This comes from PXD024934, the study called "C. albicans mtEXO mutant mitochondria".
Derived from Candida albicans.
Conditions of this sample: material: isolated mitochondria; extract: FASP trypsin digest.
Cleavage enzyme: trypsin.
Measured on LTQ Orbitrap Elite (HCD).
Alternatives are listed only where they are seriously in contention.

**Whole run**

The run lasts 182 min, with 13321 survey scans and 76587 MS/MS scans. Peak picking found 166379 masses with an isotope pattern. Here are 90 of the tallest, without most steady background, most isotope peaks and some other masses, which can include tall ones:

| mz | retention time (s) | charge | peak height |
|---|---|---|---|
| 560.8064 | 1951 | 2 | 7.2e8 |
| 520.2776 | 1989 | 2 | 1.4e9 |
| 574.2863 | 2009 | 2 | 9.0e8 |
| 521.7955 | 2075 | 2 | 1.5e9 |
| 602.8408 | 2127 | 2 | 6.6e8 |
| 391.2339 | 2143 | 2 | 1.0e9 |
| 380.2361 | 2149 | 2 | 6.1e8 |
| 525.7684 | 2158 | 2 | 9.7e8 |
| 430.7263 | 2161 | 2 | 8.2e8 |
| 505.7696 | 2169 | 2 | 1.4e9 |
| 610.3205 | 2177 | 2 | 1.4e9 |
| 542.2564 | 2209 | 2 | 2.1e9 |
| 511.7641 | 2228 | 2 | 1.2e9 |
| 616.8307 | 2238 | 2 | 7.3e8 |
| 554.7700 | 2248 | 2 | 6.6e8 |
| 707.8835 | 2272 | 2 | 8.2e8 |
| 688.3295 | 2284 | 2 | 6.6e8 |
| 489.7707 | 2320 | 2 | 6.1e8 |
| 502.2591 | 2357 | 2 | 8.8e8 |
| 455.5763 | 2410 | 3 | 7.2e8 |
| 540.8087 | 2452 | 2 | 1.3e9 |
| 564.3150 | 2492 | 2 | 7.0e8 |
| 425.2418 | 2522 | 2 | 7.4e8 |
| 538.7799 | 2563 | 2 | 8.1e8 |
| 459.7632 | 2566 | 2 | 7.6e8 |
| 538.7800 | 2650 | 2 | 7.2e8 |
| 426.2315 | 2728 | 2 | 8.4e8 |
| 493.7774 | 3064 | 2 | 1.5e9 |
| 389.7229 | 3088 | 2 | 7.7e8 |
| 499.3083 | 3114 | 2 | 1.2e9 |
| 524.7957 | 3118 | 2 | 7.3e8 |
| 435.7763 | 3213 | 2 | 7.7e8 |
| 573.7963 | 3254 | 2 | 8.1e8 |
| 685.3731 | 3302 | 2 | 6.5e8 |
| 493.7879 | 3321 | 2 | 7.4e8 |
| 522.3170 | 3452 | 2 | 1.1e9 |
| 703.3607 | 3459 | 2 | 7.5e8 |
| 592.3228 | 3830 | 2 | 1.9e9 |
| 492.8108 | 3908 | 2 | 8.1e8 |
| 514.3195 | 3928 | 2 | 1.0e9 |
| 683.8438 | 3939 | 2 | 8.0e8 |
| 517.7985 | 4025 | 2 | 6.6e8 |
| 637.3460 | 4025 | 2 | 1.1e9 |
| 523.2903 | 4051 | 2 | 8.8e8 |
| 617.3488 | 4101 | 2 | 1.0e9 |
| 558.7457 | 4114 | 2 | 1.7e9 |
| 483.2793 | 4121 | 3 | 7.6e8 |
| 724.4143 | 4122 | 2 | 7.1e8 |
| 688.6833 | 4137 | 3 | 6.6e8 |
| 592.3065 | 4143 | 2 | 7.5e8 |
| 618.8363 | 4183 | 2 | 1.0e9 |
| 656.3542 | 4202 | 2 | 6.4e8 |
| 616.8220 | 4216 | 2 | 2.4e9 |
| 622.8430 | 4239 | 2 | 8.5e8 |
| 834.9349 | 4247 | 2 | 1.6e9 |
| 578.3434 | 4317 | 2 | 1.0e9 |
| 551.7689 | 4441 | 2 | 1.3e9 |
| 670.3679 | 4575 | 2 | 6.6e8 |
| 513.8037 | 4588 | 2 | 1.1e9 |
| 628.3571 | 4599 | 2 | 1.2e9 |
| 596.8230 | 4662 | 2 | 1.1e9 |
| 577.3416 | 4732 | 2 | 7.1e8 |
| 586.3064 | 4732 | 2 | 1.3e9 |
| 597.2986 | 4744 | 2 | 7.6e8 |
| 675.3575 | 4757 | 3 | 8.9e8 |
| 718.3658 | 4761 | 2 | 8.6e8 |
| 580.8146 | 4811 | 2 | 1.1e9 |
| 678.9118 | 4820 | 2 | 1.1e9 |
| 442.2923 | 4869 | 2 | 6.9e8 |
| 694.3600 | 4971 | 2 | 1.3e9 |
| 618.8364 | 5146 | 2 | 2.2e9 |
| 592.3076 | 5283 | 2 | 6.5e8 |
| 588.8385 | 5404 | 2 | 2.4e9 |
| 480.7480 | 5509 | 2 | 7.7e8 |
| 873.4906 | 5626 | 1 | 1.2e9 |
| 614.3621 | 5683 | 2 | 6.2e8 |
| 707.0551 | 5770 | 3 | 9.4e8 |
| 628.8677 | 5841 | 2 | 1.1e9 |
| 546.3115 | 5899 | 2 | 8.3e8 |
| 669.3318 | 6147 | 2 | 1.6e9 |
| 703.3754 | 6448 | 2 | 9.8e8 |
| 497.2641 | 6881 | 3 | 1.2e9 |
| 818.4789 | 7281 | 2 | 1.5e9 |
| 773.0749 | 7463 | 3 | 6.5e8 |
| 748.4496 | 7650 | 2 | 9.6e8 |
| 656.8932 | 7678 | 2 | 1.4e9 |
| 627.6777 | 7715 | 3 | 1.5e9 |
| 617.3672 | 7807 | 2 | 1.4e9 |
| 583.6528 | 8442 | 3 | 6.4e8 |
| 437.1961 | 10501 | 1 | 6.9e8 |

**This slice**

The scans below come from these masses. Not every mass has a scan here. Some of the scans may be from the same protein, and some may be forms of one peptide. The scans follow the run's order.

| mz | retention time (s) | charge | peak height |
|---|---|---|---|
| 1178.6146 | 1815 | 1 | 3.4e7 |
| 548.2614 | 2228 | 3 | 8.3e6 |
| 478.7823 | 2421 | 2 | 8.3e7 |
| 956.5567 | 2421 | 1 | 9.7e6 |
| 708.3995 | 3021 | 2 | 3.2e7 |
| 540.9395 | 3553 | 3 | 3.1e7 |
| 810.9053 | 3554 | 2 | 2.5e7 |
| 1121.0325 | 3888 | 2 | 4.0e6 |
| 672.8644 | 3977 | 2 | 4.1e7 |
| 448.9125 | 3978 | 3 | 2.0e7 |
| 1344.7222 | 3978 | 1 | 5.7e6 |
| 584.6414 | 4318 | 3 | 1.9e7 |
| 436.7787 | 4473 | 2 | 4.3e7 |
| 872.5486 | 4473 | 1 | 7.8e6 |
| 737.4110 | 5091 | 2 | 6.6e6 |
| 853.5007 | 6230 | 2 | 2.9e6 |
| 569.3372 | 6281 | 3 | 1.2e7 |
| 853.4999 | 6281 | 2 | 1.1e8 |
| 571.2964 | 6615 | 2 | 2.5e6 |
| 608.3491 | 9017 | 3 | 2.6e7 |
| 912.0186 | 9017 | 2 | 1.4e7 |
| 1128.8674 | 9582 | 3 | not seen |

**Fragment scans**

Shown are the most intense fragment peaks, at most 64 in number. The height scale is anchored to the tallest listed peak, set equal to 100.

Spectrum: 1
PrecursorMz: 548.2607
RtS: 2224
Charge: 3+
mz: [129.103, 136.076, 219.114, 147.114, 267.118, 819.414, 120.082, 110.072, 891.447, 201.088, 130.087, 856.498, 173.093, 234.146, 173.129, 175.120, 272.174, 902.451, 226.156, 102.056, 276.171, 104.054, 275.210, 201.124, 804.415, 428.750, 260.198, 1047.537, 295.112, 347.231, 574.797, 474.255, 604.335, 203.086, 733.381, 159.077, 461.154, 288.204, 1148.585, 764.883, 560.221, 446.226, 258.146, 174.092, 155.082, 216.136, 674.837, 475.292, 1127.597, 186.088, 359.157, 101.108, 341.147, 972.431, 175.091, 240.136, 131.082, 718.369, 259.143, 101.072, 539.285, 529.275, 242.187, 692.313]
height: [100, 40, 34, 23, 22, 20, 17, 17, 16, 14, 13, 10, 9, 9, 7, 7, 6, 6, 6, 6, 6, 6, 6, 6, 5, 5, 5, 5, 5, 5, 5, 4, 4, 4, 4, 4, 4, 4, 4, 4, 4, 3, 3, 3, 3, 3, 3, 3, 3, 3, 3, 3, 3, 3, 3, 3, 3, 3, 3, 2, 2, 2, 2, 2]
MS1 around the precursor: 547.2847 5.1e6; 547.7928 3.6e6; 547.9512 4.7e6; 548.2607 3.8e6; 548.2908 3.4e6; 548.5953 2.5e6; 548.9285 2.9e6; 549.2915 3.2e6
Sequence: YMAETGVSAEEAEKK (0.99)
Interpreted peaks: 101.108: imm. K, 102.056: imm. E, 104.054: imm. M, 129.103: y1-H2O, 130.087: y1-NH3, 136.076: imm. Y, 147.114: y1, 240.136: int TGV-H2O, 258.146: int TGV, 267.118: a2, 275.210: y2, 295.112: b2, 359.157: int AETG, 446.226: y8²⁺, 475.292: y4, 574.797: y11²⁺, 604.335: y5, 674.837: y13²⁺, 733.381: y6, 804.415: y7, 891.447: y8, 1047.537: y10, 1148.585: y11

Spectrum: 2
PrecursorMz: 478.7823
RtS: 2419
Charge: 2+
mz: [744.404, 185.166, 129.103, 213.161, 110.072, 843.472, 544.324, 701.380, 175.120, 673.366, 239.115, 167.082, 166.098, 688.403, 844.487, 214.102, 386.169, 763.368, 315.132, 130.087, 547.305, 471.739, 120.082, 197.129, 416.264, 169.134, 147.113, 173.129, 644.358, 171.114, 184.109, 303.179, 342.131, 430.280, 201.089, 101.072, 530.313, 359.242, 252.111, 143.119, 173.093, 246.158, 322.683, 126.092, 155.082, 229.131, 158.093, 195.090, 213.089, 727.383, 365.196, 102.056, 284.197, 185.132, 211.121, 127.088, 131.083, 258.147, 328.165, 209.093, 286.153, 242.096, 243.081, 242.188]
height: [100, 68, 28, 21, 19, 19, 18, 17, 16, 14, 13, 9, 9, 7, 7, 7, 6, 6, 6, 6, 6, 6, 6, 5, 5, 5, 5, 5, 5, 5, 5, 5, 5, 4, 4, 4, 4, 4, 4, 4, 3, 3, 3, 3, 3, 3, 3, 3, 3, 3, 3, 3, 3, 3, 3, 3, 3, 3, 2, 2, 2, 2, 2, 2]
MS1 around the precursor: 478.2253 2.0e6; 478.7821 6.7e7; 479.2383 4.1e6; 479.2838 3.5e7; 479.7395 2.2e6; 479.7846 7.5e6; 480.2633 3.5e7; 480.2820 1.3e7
Sequence: IVAENALAR (0.99)
Interpreted peaks: 102.056: imm. E, 143.119: int VA-CO, 158.093: y1-NH3, 171.114: int VA, 173.093: int AE-CO, 175.120: y1, 185.166: a2, 201.089: int AE, 213.161: b2, 229.131: y2-NH3, 246.158: y2, 284.197: b3, 315.132: int AEN, 359.242: y3, 386.169: int AENA, 430.280: y4, 544.324: y5, 673.366: y6, 727.383: y7-NH3, 744.404: y7, 843.472: y8

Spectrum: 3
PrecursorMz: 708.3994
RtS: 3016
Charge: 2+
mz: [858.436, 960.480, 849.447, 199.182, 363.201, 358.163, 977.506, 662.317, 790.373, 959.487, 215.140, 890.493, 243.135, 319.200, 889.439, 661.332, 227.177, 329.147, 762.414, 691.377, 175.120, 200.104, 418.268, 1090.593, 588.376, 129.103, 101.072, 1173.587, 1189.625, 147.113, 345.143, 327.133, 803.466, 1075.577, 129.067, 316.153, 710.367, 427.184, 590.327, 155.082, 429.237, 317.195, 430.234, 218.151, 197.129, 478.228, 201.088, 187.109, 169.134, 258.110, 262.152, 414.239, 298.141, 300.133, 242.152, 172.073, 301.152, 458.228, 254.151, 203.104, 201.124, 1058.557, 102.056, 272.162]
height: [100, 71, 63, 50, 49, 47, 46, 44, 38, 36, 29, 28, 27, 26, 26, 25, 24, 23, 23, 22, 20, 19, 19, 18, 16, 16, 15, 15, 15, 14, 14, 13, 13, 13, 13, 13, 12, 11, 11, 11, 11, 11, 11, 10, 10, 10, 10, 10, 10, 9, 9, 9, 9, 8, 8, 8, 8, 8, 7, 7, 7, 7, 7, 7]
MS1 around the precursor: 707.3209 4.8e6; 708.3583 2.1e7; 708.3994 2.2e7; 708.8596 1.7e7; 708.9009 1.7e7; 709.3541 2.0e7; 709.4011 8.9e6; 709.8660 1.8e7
Sequence: LLNGQSSQGIVTAK (0.99)
Interpreted peaks: 101.072: imm. Q, 129.103: y1-H2O, 147.113: y1, 199.182: a2, 201.124: y2-NH3, 218.151: y2, 227.177: b2, 319.200: y3, 418.268: y4, 588.376: y6, 803.466: y8, 890.493: y9, 1058.557: y11-NH3, 1075.577: y11, 1189.625: y12

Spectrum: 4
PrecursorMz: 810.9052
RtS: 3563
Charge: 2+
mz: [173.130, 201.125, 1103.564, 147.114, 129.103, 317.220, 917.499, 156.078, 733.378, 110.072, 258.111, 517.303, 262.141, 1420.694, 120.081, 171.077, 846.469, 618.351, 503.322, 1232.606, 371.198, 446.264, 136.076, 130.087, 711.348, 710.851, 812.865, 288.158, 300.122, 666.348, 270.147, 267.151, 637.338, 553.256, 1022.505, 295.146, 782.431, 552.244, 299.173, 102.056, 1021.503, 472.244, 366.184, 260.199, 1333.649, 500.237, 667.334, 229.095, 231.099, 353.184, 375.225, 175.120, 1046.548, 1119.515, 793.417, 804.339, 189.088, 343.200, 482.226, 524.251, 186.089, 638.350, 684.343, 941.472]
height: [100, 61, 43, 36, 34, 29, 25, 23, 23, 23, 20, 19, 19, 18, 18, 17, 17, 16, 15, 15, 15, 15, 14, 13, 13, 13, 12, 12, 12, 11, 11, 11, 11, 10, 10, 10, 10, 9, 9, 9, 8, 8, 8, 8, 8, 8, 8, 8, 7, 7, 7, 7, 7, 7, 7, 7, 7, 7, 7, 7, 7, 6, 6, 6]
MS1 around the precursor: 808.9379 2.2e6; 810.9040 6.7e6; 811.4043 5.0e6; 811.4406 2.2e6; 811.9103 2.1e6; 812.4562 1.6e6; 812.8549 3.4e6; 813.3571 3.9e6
Sequence: SLSTEGEAIDDKIDK (0.99)
Interpreted peaks: 102.056: imm. E, 129.103: y1-H2O, 130.087: y1-NH3, 147.114: y1, 171.077: int ST-H2O, 173.130: a2, 189.088: int ST, 201.125: b2, 231.099: int TE, 258.111: int GEA, 262.141: y2, 270.147: b3-H2O, 288.158: b3, 371.198: b4-H2O, 375.225: y3, 472.244: int IDDK, 500.237: b5-H2O, 503.322: y4, 618.351: y5, 667.334: y12²⁺, 710.851: y13²⁺, 711.348: y13²⁺+i, 733.378: y6, 846.469: y7, 917.499: y8, 1046.548: y9, 1103.564: y10, 1232.606: y11, 1333.649: y12, 1420.694: y13

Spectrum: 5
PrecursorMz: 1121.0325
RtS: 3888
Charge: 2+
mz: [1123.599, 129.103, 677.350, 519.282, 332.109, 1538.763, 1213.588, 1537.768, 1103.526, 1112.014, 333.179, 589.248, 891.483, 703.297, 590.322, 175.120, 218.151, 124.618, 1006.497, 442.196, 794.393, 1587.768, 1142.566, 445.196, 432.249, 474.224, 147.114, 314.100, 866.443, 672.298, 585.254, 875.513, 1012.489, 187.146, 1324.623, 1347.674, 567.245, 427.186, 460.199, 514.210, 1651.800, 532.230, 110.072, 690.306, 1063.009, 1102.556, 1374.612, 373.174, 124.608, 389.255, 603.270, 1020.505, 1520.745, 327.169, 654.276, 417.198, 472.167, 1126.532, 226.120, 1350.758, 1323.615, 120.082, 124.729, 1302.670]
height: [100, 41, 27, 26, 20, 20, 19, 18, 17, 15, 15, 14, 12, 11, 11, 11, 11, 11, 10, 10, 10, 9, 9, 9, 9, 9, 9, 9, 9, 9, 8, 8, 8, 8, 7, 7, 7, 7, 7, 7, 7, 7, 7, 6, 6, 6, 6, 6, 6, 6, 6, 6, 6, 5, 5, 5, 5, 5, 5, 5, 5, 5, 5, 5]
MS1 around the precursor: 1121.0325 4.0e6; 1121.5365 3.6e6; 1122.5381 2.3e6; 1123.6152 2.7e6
Sequence: not identified
Part of the spectrum fits: DTKEDNPNIAFEFNSENKK/2 at m/z 1120.53, with 147.114: y1, 589.248: b5, 866.443: y7, 1213.588: y10, 1374.612: b12, 1537.768: y13, 1651.800: y14

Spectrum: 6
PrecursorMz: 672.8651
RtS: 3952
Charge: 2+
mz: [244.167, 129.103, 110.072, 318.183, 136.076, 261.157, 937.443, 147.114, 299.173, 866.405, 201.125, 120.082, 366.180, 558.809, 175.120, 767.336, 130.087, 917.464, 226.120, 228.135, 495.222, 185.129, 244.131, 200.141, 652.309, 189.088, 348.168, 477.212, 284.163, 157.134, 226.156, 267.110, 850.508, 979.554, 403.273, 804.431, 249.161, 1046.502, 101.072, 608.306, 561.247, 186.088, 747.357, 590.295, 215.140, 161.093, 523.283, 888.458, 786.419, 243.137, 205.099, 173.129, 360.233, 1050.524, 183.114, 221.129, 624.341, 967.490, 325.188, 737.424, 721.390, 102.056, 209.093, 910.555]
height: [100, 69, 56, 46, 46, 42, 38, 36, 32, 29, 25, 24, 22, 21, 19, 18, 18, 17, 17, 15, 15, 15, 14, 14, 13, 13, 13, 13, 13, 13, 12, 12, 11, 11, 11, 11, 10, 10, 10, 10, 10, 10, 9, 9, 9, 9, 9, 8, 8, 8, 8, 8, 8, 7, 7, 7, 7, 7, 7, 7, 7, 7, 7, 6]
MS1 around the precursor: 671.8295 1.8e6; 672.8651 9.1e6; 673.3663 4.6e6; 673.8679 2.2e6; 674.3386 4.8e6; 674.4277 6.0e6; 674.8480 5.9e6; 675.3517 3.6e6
Sequence: EVHELLTYVNK (0.99)
Interpreted peaks: 102.056: a1, 110.072: imm. H, 129.103: y1-H2O, 130.087: y1-NH3, 136.076: imm. Y, 147.114: y1, 201.125: a2, 244.131: y2-NH3, 261.157: y2, 348.168: b3-H2O, 366.180: b3, 477.212: b4-H2O, 495.222: b4, 558.809: y9²⁺, 590.295: b5-H2O, 608.306: b5, 624.341: y5, 721.390: b6, 737.424: y6, 804.431: b7-H2O, 850.508: y7, 967.490: b8-H2O, 979.554: y8

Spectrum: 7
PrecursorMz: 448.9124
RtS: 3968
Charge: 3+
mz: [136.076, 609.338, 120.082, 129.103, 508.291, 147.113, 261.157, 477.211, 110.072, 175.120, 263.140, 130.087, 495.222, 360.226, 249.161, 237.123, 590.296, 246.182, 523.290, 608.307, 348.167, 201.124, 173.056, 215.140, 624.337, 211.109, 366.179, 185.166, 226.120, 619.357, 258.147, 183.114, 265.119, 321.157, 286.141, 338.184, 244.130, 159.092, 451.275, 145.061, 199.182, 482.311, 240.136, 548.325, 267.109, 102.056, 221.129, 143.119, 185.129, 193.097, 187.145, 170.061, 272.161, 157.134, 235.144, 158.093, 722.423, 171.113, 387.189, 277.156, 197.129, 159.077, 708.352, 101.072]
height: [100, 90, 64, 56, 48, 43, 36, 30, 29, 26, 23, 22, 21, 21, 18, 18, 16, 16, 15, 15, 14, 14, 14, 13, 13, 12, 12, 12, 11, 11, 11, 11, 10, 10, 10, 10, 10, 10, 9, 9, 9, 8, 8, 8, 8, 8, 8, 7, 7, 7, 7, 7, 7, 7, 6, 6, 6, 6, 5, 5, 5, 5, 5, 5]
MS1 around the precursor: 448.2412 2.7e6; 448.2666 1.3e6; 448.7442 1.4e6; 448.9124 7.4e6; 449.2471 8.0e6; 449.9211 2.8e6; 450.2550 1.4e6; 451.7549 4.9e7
The same neutral mass as scan 6, in a different charge state and at about the same time. Shared peaks include scan 6's b3, b4, b5, y1, y2 and y5.
Sequence: EVHELLTYVNK (0.99)
Interpreted peaks: 102.056: a1, 110.072: imm. H, 129.103: y1-H2O, 130.087: y1-NH3, 136.076: imm. Y, 147.113: y1, 187.145: int LT-CO, 197.129: int LT-H2O, 201.124: a2, 211.109: b2-H2O, 215.140: int LT, 235.144: int YV-CO, 237.123: int TY-CO, 244.130: y2-NH3, 261.157: y2, 263.140: int YV, 265.119: int TY, 267.109: int HE, 338.184: a3, 348.167: b3-H2O, 360.226: y3, 366.179: b3, 477.211: b4-H2O, 495.222: b4, 523.290: y4, 590.296: b5-H2O, 608.307: b5, 624.337: y5
Likely also present: DGLTGLYR/2 at m/z 447.74, with 173.056: b2, 175.120: y1, 286.141: b3, 387.189: b4, 508.291: y4, 609.338: y5, 722.423: y6

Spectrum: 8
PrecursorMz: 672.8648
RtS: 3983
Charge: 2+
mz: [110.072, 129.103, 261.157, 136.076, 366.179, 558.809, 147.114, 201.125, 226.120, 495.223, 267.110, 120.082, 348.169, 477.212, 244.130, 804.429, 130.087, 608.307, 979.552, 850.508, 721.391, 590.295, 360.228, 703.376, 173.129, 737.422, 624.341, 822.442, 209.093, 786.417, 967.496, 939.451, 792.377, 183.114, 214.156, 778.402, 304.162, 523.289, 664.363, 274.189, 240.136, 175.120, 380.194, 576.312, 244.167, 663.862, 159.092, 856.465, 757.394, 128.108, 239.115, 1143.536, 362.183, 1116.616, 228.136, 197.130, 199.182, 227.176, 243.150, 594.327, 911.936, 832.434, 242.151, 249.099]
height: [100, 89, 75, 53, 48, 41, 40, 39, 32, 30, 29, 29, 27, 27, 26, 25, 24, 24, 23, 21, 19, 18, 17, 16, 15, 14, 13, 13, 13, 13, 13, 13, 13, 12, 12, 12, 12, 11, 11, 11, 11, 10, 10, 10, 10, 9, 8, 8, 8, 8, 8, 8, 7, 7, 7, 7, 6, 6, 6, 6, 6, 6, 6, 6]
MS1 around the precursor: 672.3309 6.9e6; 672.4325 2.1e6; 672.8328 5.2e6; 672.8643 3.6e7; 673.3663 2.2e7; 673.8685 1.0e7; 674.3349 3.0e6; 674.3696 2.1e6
Same neutral mass as scan 7, at another charge and at about the same time. The peaks in common include that scan's b3, b4, b5, y1, y2, y3, y4 and y5.
Sequence: EVHELLTYVNK (0.99)
Interpreted peaks: 110.072: imm. H, 129.103: y1-H2O, 130.087: y1-NH3, 136.076: imm. Y, 147.114: y1, 199.182: int LL-CO, 201.125: a2, 227.176: int LL, 239.115: int HE-CO, 244.130: y2-NH3, 249.099: int HE-H2O, 261.157: y2, 267.110: int HE, 304.162: y5-NH3²⁺, 348.169: b3-H2O, 360.228: y3, 362.183: int HEL-H2O, 366.179: b3, 380.194: int HEL, 477.212: b4-H2O, 495.223: b4, 523.289: y4, 558.809: y9²⁺, 590.295: b5-H2O, 608.307: b5, 624.341: y5, 663.862: parent-H2O²⁺, 664.363: parent-H2O²⁺+i, 703.376: b6-H2O, 721.391: b6, 737.422: y6, 804.429: b7-H2O, 822.442: b7, 850.508: y7, 967.496: b8-H2O, 979.552: y8, 1116.616: y9

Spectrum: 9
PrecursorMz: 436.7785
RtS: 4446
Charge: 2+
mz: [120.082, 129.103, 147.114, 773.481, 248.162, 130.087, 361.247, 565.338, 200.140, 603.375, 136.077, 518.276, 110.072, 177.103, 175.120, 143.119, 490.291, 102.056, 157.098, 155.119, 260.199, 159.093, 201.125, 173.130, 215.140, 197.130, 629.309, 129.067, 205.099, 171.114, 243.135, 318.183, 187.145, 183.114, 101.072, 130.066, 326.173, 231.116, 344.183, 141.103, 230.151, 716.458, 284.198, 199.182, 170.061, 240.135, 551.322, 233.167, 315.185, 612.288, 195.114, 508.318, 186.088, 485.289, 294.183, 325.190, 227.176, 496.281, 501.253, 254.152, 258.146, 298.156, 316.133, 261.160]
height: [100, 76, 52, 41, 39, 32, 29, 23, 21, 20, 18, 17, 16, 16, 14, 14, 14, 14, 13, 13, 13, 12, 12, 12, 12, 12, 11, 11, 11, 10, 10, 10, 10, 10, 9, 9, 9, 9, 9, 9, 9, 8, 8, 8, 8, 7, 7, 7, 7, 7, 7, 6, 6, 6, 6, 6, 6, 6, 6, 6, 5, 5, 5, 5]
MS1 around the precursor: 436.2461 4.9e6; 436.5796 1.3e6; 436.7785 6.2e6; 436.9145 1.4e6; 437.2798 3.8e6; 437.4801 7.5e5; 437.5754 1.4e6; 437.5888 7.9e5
Sequence: VGLLETIK (0.99)
Interpreted peaks: 102.056: imm. E, 129.103: a2, 130.087: y1-NH3, 147.114: y1, 157.098: b2, 260.199: y2, 284.198: int GLL, 326.173: int LET-H2O, 344.183: int LET, 361.247: y3, 490.291: y4, 603.375: y5, 716.458: y6, 773.481: y7
Likely also present: KWEGQIGFITK/3 at m/z 436.25, with 248.162: y2, 315.185: b2, 501.253: b4, 508.318: y4, 565.338: y5, 629.309: b5

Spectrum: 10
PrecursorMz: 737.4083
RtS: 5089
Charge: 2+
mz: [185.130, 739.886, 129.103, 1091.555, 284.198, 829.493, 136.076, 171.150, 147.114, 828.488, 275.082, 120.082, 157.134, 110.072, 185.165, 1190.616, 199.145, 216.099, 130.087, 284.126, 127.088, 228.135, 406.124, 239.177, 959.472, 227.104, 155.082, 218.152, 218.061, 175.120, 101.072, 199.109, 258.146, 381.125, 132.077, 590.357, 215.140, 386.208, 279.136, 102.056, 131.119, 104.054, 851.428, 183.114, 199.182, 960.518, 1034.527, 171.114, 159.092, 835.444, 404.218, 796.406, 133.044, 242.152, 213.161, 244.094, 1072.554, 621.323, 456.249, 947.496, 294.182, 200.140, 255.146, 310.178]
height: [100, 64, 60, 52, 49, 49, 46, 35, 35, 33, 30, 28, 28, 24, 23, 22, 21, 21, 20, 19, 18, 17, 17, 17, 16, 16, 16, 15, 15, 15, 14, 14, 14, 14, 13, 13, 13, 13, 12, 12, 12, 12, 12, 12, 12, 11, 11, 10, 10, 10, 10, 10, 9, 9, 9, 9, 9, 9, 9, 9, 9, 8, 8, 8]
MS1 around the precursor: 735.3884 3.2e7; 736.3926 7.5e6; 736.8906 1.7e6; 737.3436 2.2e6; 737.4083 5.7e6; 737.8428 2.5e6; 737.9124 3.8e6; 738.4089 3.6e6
Sequence: IAVVGSGNWGTTIAK (0.99)
Interpreted peaks: 129.103: y1-H2O, 130.087: y1-NH3, 147.114: y1, 157.134: a2, 159.092: imm. W, 185.130: b2, 200.140: y2-H2O, 218.152: y2, 284.198: b3, 590.357: y6, 947.496: y9, 1034.527: y10, 1091.555: y11, 1190.616: y12

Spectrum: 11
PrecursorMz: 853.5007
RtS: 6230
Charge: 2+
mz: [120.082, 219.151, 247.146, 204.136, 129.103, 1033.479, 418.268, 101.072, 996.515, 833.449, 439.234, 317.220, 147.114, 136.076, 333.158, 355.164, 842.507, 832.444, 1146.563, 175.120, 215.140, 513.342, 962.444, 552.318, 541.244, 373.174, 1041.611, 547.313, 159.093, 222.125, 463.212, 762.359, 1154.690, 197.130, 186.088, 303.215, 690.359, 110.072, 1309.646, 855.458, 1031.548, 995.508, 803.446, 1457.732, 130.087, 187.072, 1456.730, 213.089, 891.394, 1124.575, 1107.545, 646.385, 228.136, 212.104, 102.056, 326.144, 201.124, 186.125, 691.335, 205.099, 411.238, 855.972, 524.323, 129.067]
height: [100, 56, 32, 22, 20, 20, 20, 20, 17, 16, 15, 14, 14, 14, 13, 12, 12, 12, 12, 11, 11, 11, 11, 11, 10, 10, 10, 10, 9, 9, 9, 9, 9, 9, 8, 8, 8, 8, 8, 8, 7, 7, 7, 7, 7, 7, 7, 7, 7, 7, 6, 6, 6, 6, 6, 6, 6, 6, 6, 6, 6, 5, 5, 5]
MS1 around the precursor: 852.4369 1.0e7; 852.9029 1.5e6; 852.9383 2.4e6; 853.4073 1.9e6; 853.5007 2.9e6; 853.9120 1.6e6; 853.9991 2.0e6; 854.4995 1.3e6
Sequence: LPNNLIAQPDIVTAVK (0.90)
Interpreted peaks: 101.072: imm. Q, 129.103: y1-H2O, 130.087: y1-NH3, 147.114: y1, 317.220: y3, 411.238: a4, 418.268: y4, 439.234: b4, 524.323: a5, 552.318: b5, 842.507: y8, 1041.611: y10, 1154.690: y11

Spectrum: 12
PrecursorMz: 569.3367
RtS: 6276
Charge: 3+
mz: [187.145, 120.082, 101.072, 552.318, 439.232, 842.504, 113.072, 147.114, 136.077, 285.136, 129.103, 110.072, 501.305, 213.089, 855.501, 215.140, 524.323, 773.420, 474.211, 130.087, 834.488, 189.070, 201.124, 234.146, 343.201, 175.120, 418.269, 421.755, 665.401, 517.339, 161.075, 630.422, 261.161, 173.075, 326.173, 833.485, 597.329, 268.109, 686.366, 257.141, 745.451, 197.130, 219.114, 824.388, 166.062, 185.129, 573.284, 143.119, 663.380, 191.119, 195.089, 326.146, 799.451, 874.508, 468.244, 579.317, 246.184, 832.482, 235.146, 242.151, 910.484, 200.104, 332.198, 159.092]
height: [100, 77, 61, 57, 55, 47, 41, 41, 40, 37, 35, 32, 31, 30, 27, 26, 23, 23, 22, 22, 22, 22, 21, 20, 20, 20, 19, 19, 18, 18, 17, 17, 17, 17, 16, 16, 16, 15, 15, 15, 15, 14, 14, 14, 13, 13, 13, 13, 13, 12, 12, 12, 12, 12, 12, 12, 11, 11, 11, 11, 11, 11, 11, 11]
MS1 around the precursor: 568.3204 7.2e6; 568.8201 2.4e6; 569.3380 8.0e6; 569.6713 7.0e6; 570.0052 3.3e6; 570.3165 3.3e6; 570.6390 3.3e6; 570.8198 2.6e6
Same neutral mass as scan 11, at another charge. The peaks in common include that scan's b4, b5, y1, y4 and y8.
Sequence: LPNNLIAQPDIVTAVK (0.99)
Interpreted peaks: 101.072: imm. Q, 129.103: y1-H2O, 130.087: y1-NH3, 147.114: y1, 201.124: y4-NH3²⁺, 246.184: y2, 326.146: int PNN, 326.173: int PDI, 418.269: y4, 421.755: y8²⁺, 439.232: b4, 517.339: y5, 524.323: a5, 552.318: b5, 597.329: int PDIVTA, 630.422: y6, 665.401: b6, 745.451: y7, 842.504: y8

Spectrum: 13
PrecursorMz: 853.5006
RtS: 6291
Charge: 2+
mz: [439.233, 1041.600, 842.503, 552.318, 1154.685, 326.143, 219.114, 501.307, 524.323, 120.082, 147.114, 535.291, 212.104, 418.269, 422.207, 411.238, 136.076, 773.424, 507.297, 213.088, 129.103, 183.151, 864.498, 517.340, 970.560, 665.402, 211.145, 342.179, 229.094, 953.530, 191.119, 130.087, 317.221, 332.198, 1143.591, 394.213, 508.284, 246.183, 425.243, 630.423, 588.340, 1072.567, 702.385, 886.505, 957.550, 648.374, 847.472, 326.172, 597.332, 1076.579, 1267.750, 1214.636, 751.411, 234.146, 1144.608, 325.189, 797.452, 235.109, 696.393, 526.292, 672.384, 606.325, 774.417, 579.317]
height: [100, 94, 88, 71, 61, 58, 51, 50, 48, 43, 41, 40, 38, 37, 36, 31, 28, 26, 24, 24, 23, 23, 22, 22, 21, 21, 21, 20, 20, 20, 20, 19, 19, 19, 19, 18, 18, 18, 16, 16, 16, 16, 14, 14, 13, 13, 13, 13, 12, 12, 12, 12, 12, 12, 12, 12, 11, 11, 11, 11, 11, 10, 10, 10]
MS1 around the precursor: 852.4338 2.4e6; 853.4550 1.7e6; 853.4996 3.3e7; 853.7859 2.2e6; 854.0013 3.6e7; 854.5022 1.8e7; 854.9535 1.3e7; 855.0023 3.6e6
The same precursor as scan 11. The peaks in common include scan 11's b4, b5, y1, y3, y4, y8, y10 and y11.
Sequence: LPNNLIAQPDIVTAVK (0.99)
Interpreted peaks: 129.103: y1-H2O, 130.087: y1-NH3, 147.114: y1, 183.151: a2, 211.145: b2, 212.104: int PN, 213.088: int PD, 229.094: int NN, 246.183: y2, 317.221: y3, 325.189: b3, 326.172: int PDI, 342.179: int NNL, 411.238: a4, 418.269: y4, 422.207: b4-NH3, 425.243: int PDIV, 439.233: b4, 517.340: y5, 524.323: a5, 526.292: int PDIVT, 535.291: b5-NH3, 552.318: b5, 597.332: int PDIVTA, 630.423: y6, 648.374: b6-NH3, 665.402: b6, 842.503: y8, 847.472: b8-NH3, 864.498: b8, 953.530: y9-NH3, 970.560: y9, 1041.600: y10, 1076.579: b10, 1154.685: y11

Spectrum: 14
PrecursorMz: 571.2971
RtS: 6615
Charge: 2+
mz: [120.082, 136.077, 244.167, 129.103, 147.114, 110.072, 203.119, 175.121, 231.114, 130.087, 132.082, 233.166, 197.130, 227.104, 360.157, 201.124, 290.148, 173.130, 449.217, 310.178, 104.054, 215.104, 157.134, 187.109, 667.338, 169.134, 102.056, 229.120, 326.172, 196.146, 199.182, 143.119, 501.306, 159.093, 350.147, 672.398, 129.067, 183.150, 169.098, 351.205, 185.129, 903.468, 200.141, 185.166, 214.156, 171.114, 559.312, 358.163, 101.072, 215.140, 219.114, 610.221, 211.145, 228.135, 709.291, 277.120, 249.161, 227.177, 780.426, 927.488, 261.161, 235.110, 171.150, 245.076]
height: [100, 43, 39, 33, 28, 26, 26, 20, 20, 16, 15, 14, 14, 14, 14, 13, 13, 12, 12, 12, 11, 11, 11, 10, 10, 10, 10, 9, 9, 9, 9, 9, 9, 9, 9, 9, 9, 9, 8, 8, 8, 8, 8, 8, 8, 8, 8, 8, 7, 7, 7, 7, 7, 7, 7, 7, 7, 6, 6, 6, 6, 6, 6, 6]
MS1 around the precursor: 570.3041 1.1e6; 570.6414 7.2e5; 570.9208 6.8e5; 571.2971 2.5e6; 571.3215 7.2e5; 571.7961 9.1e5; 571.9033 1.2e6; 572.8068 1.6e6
Sequence: VDFIDEIYK (0.99)
Interpreted peaks: 102.056: imm. E, 120.082: imm. F, 129.103: y1-H2O, 130.087: y1-NH3, 136.077: imm. Y, 147.114: y1, 187.109: a2, 215.104: b2, 310.178: y2, 358.163: int IDE, 667.338: y5, 780.426: y6, 927.488: y7

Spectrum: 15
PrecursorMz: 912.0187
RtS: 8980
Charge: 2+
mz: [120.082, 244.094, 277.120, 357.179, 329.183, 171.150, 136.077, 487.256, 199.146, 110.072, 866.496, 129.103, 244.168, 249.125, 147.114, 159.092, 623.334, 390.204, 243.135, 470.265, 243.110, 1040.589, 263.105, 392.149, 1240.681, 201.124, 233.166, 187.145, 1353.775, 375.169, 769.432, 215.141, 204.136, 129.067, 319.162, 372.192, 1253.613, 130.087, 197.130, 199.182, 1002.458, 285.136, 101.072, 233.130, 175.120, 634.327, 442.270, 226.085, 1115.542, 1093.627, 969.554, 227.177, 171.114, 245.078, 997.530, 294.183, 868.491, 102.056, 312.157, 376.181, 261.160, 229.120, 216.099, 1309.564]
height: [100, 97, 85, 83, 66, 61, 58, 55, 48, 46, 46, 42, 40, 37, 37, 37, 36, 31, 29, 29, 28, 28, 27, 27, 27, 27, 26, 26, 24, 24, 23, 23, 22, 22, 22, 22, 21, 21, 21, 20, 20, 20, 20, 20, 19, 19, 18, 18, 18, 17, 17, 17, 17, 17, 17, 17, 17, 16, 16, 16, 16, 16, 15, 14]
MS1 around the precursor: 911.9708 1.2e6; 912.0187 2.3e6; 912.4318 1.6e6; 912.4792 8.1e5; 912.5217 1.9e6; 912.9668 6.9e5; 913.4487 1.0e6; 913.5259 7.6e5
Sequence: GADLIIFNLPHQFLPK (0.99)
Interpreted peaks: 101.072: a2, 110.072: imm. H, 120.082: imm. F, 129.067: b2, 129.103: y1-H2O, 130.087: y1-NH3, 147.114: y1, 216.099: a3, 226.085: b3-H2O, 244.094: b3, 244.168: y2, 329.183: a4, 357.179: b4, 442.270: a5, 470.265: b5, 623.334: int PHQFL, 769.432: y6, 866.496: y7, 1093.627: y9, 1240.681: y10, 1353.775: y11

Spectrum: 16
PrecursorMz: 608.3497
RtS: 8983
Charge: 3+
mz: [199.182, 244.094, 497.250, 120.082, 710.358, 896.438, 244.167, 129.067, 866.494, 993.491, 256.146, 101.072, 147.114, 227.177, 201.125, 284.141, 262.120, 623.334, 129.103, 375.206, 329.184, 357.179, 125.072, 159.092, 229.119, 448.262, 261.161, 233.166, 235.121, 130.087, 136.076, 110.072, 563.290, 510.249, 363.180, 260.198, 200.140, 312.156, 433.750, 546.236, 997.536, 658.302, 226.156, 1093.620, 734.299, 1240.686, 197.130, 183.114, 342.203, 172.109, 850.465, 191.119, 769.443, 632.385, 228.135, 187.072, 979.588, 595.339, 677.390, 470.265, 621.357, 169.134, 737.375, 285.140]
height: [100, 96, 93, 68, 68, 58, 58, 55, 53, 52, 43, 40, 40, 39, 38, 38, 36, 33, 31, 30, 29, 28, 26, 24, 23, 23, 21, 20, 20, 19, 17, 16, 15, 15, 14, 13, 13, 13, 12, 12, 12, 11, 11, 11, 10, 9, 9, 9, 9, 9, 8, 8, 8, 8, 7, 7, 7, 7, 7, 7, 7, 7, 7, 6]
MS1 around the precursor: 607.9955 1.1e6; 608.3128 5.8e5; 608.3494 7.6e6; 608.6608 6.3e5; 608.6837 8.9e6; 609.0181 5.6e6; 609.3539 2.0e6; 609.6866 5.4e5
The same neutral mass as scan 15, in a different charge state and at about the same time. Recurring here: that scan's b4, b5, y1, y2, y6, y7, y9 and y10.
Sequence: GADLIIFNLPHQFLPK (0.99)
Interpreted peaks: 101.072: a2, 110.072: imm. H, 120.082: imm. F, 129.067: b2, 129.103: y1-H2O, 130.087: y1-NH3, 147.114: y1, 226.156: y2-H2O, 244.094: b3, 244.167: y2, 329.184: a4, 342.203: int DLI, 357.179: b4, 363.180: int PHQ, 375.206: int IFN, 433.750: y7²⁺, 470.265: b5, 510.249: int PHQF, 623.334: int PHQFL, 632.385: y5, 677.390: y11²⁺, 769.443: y6, 866.494: y7, 1093.620: y9, 1240.686: y10

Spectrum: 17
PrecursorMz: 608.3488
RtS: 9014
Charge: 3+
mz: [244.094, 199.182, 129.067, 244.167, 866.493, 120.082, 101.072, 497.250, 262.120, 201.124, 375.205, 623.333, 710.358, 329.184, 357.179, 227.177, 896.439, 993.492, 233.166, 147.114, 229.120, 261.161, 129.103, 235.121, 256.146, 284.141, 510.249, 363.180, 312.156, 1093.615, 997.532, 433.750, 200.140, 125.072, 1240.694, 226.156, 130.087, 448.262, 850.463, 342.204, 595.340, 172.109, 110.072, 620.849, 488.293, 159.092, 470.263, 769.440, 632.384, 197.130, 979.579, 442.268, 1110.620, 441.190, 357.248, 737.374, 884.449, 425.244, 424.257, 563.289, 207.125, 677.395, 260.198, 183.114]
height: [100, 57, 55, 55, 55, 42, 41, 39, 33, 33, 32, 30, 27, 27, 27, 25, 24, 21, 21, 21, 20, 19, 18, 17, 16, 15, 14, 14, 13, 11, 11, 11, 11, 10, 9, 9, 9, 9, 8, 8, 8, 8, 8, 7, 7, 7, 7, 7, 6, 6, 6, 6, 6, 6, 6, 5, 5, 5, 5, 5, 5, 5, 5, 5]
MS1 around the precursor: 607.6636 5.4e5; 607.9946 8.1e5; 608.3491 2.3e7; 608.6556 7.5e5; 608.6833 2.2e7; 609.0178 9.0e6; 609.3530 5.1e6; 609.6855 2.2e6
The same neutral mass as scan 15, at another charge. Shared peaks include that scan's b4, b5, y1, y2, y6, y7, y9 and y10.
Sequence: GADLIIFNLPHQFLPK (0.99)
Interpreted peaks: 101.072: a2, 110.072: imm. H, 120.082: imm. F, 129.067: b2, 129.103: y1-H2O, 130.087: y1-NH3, 147.114: y1, 199.182: int LI-CO, 201.124: int DL-CO, 207.125: int PH-CO, 226.156: y2-H2O, 227.177: int LI, 229.120: int DL, 233.166: int IF-CO, 235.121: int PH, 244.094: b3, 244.167: y2, 261.161: int IF, 262.120: int FN, 329.184: a4, 342.204: int DLI, 357.179: b4, 357.248: y3, 363.180: int PHQ, 375.205: int IFN, 433.750: y7²⁺, 442.268: a5, 470.263: b5, 488.293: int IIFN, 510.249: int PHQF, 620.849: y10²⁺, 623.333: int PHQFL, 632.384: y5, 677.395: y11²⁺, 769.440: y6, 866.493: y7, 979.579: y8, 1093.615: y9, 1240.694: y10

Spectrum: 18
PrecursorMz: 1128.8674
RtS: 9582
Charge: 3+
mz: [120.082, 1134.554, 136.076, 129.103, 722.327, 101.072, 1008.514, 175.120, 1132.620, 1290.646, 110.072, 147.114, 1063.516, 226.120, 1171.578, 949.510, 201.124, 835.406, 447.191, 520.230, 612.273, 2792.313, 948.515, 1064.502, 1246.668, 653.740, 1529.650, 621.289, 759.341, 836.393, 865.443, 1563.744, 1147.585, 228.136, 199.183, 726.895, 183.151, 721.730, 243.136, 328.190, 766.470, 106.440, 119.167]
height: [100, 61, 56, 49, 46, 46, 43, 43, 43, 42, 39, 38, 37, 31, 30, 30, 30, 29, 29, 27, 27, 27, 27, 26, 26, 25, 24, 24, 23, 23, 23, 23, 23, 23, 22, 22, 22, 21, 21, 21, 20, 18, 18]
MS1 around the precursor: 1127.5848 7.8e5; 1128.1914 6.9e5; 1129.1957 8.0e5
Sequence: FSETFFPQSQADTFTAESAGVADLITTC(+57.02)AGGR isolated at M+2 (0.90)
Interpreted peaks: 101.072: imm. Q, 120.082: imm. F, 175.120: y1, 228.136: int AGV, 447.191: b4-H2O, 520.230: y5, 612.273: b5, 621.289: y6, 722.327: y7, 759.341: b6, 835.406: y8, 1063.516: y10, 1134.554: y11, 1290.646: y13

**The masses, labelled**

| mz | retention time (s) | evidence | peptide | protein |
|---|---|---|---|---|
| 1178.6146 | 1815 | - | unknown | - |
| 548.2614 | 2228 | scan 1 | YMAETGVSAEEAEKK | GPD1 |
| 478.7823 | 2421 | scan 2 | IVAENALAR | GPD1 |
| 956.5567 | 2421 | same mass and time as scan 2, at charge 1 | IVAENALAR | GPD1 |
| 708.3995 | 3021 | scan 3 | LLNGQSSQGIVTAK | GPD1 |
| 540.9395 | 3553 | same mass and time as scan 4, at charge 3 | SLSTEGEAIDDKIDK | YFH1 |
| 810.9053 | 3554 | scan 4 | SLSTEGEAIDDKIDK | YFH1 |
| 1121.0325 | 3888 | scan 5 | unknown | - |
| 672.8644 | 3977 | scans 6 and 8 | EVHELLTYVNK | GPD1 |
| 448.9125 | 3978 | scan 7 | EVHELLTYVNK | GPD1 |
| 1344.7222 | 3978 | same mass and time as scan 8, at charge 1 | EVHELLTYVNK | GPD1 |
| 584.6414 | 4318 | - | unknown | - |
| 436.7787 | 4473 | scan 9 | VGLLETIK | GPD1 |
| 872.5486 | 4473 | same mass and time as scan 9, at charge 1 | VGLLETIK | GPD1 |
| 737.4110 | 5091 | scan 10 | IAVVGSGNWGTTIAK | GPD1 |
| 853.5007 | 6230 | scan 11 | LPNNLIAQPDIVTAVK | GPD1 |
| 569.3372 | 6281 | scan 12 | LPNNLIAQPDIVTAVK | GPD1 |
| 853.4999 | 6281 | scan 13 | LPNNLIAQPDIVTAVK | GPD1 |
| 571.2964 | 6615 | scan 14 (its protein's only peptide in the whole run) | VDFIDEIYK | CLU1 (rests on one peptide) |
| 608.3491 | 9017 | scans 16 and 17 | GADLIIFNLPHQFLPK | GPD1 |
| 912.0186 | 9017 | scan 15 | GADLIIFNLPHQFLPK | GPD1 |
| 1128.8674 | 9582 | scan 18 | FSETFFPQSQADTFTAESAGVADLITTC(+57.02)AGGR isolated at M+2 | GPD1 |

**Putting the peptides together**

- Scans 1, 2, 3, 6, 7, 8, 9, 10, 11, 12, 13, 15, 16, 17 and 18: 9 peptides of Glycerol-3-phosphate dehydrogenase [NAD(+)] (GPD1, Q59XU9). These scans cover residues 53-76, 117-148, 287-326 and 333-372 of its 403 residues.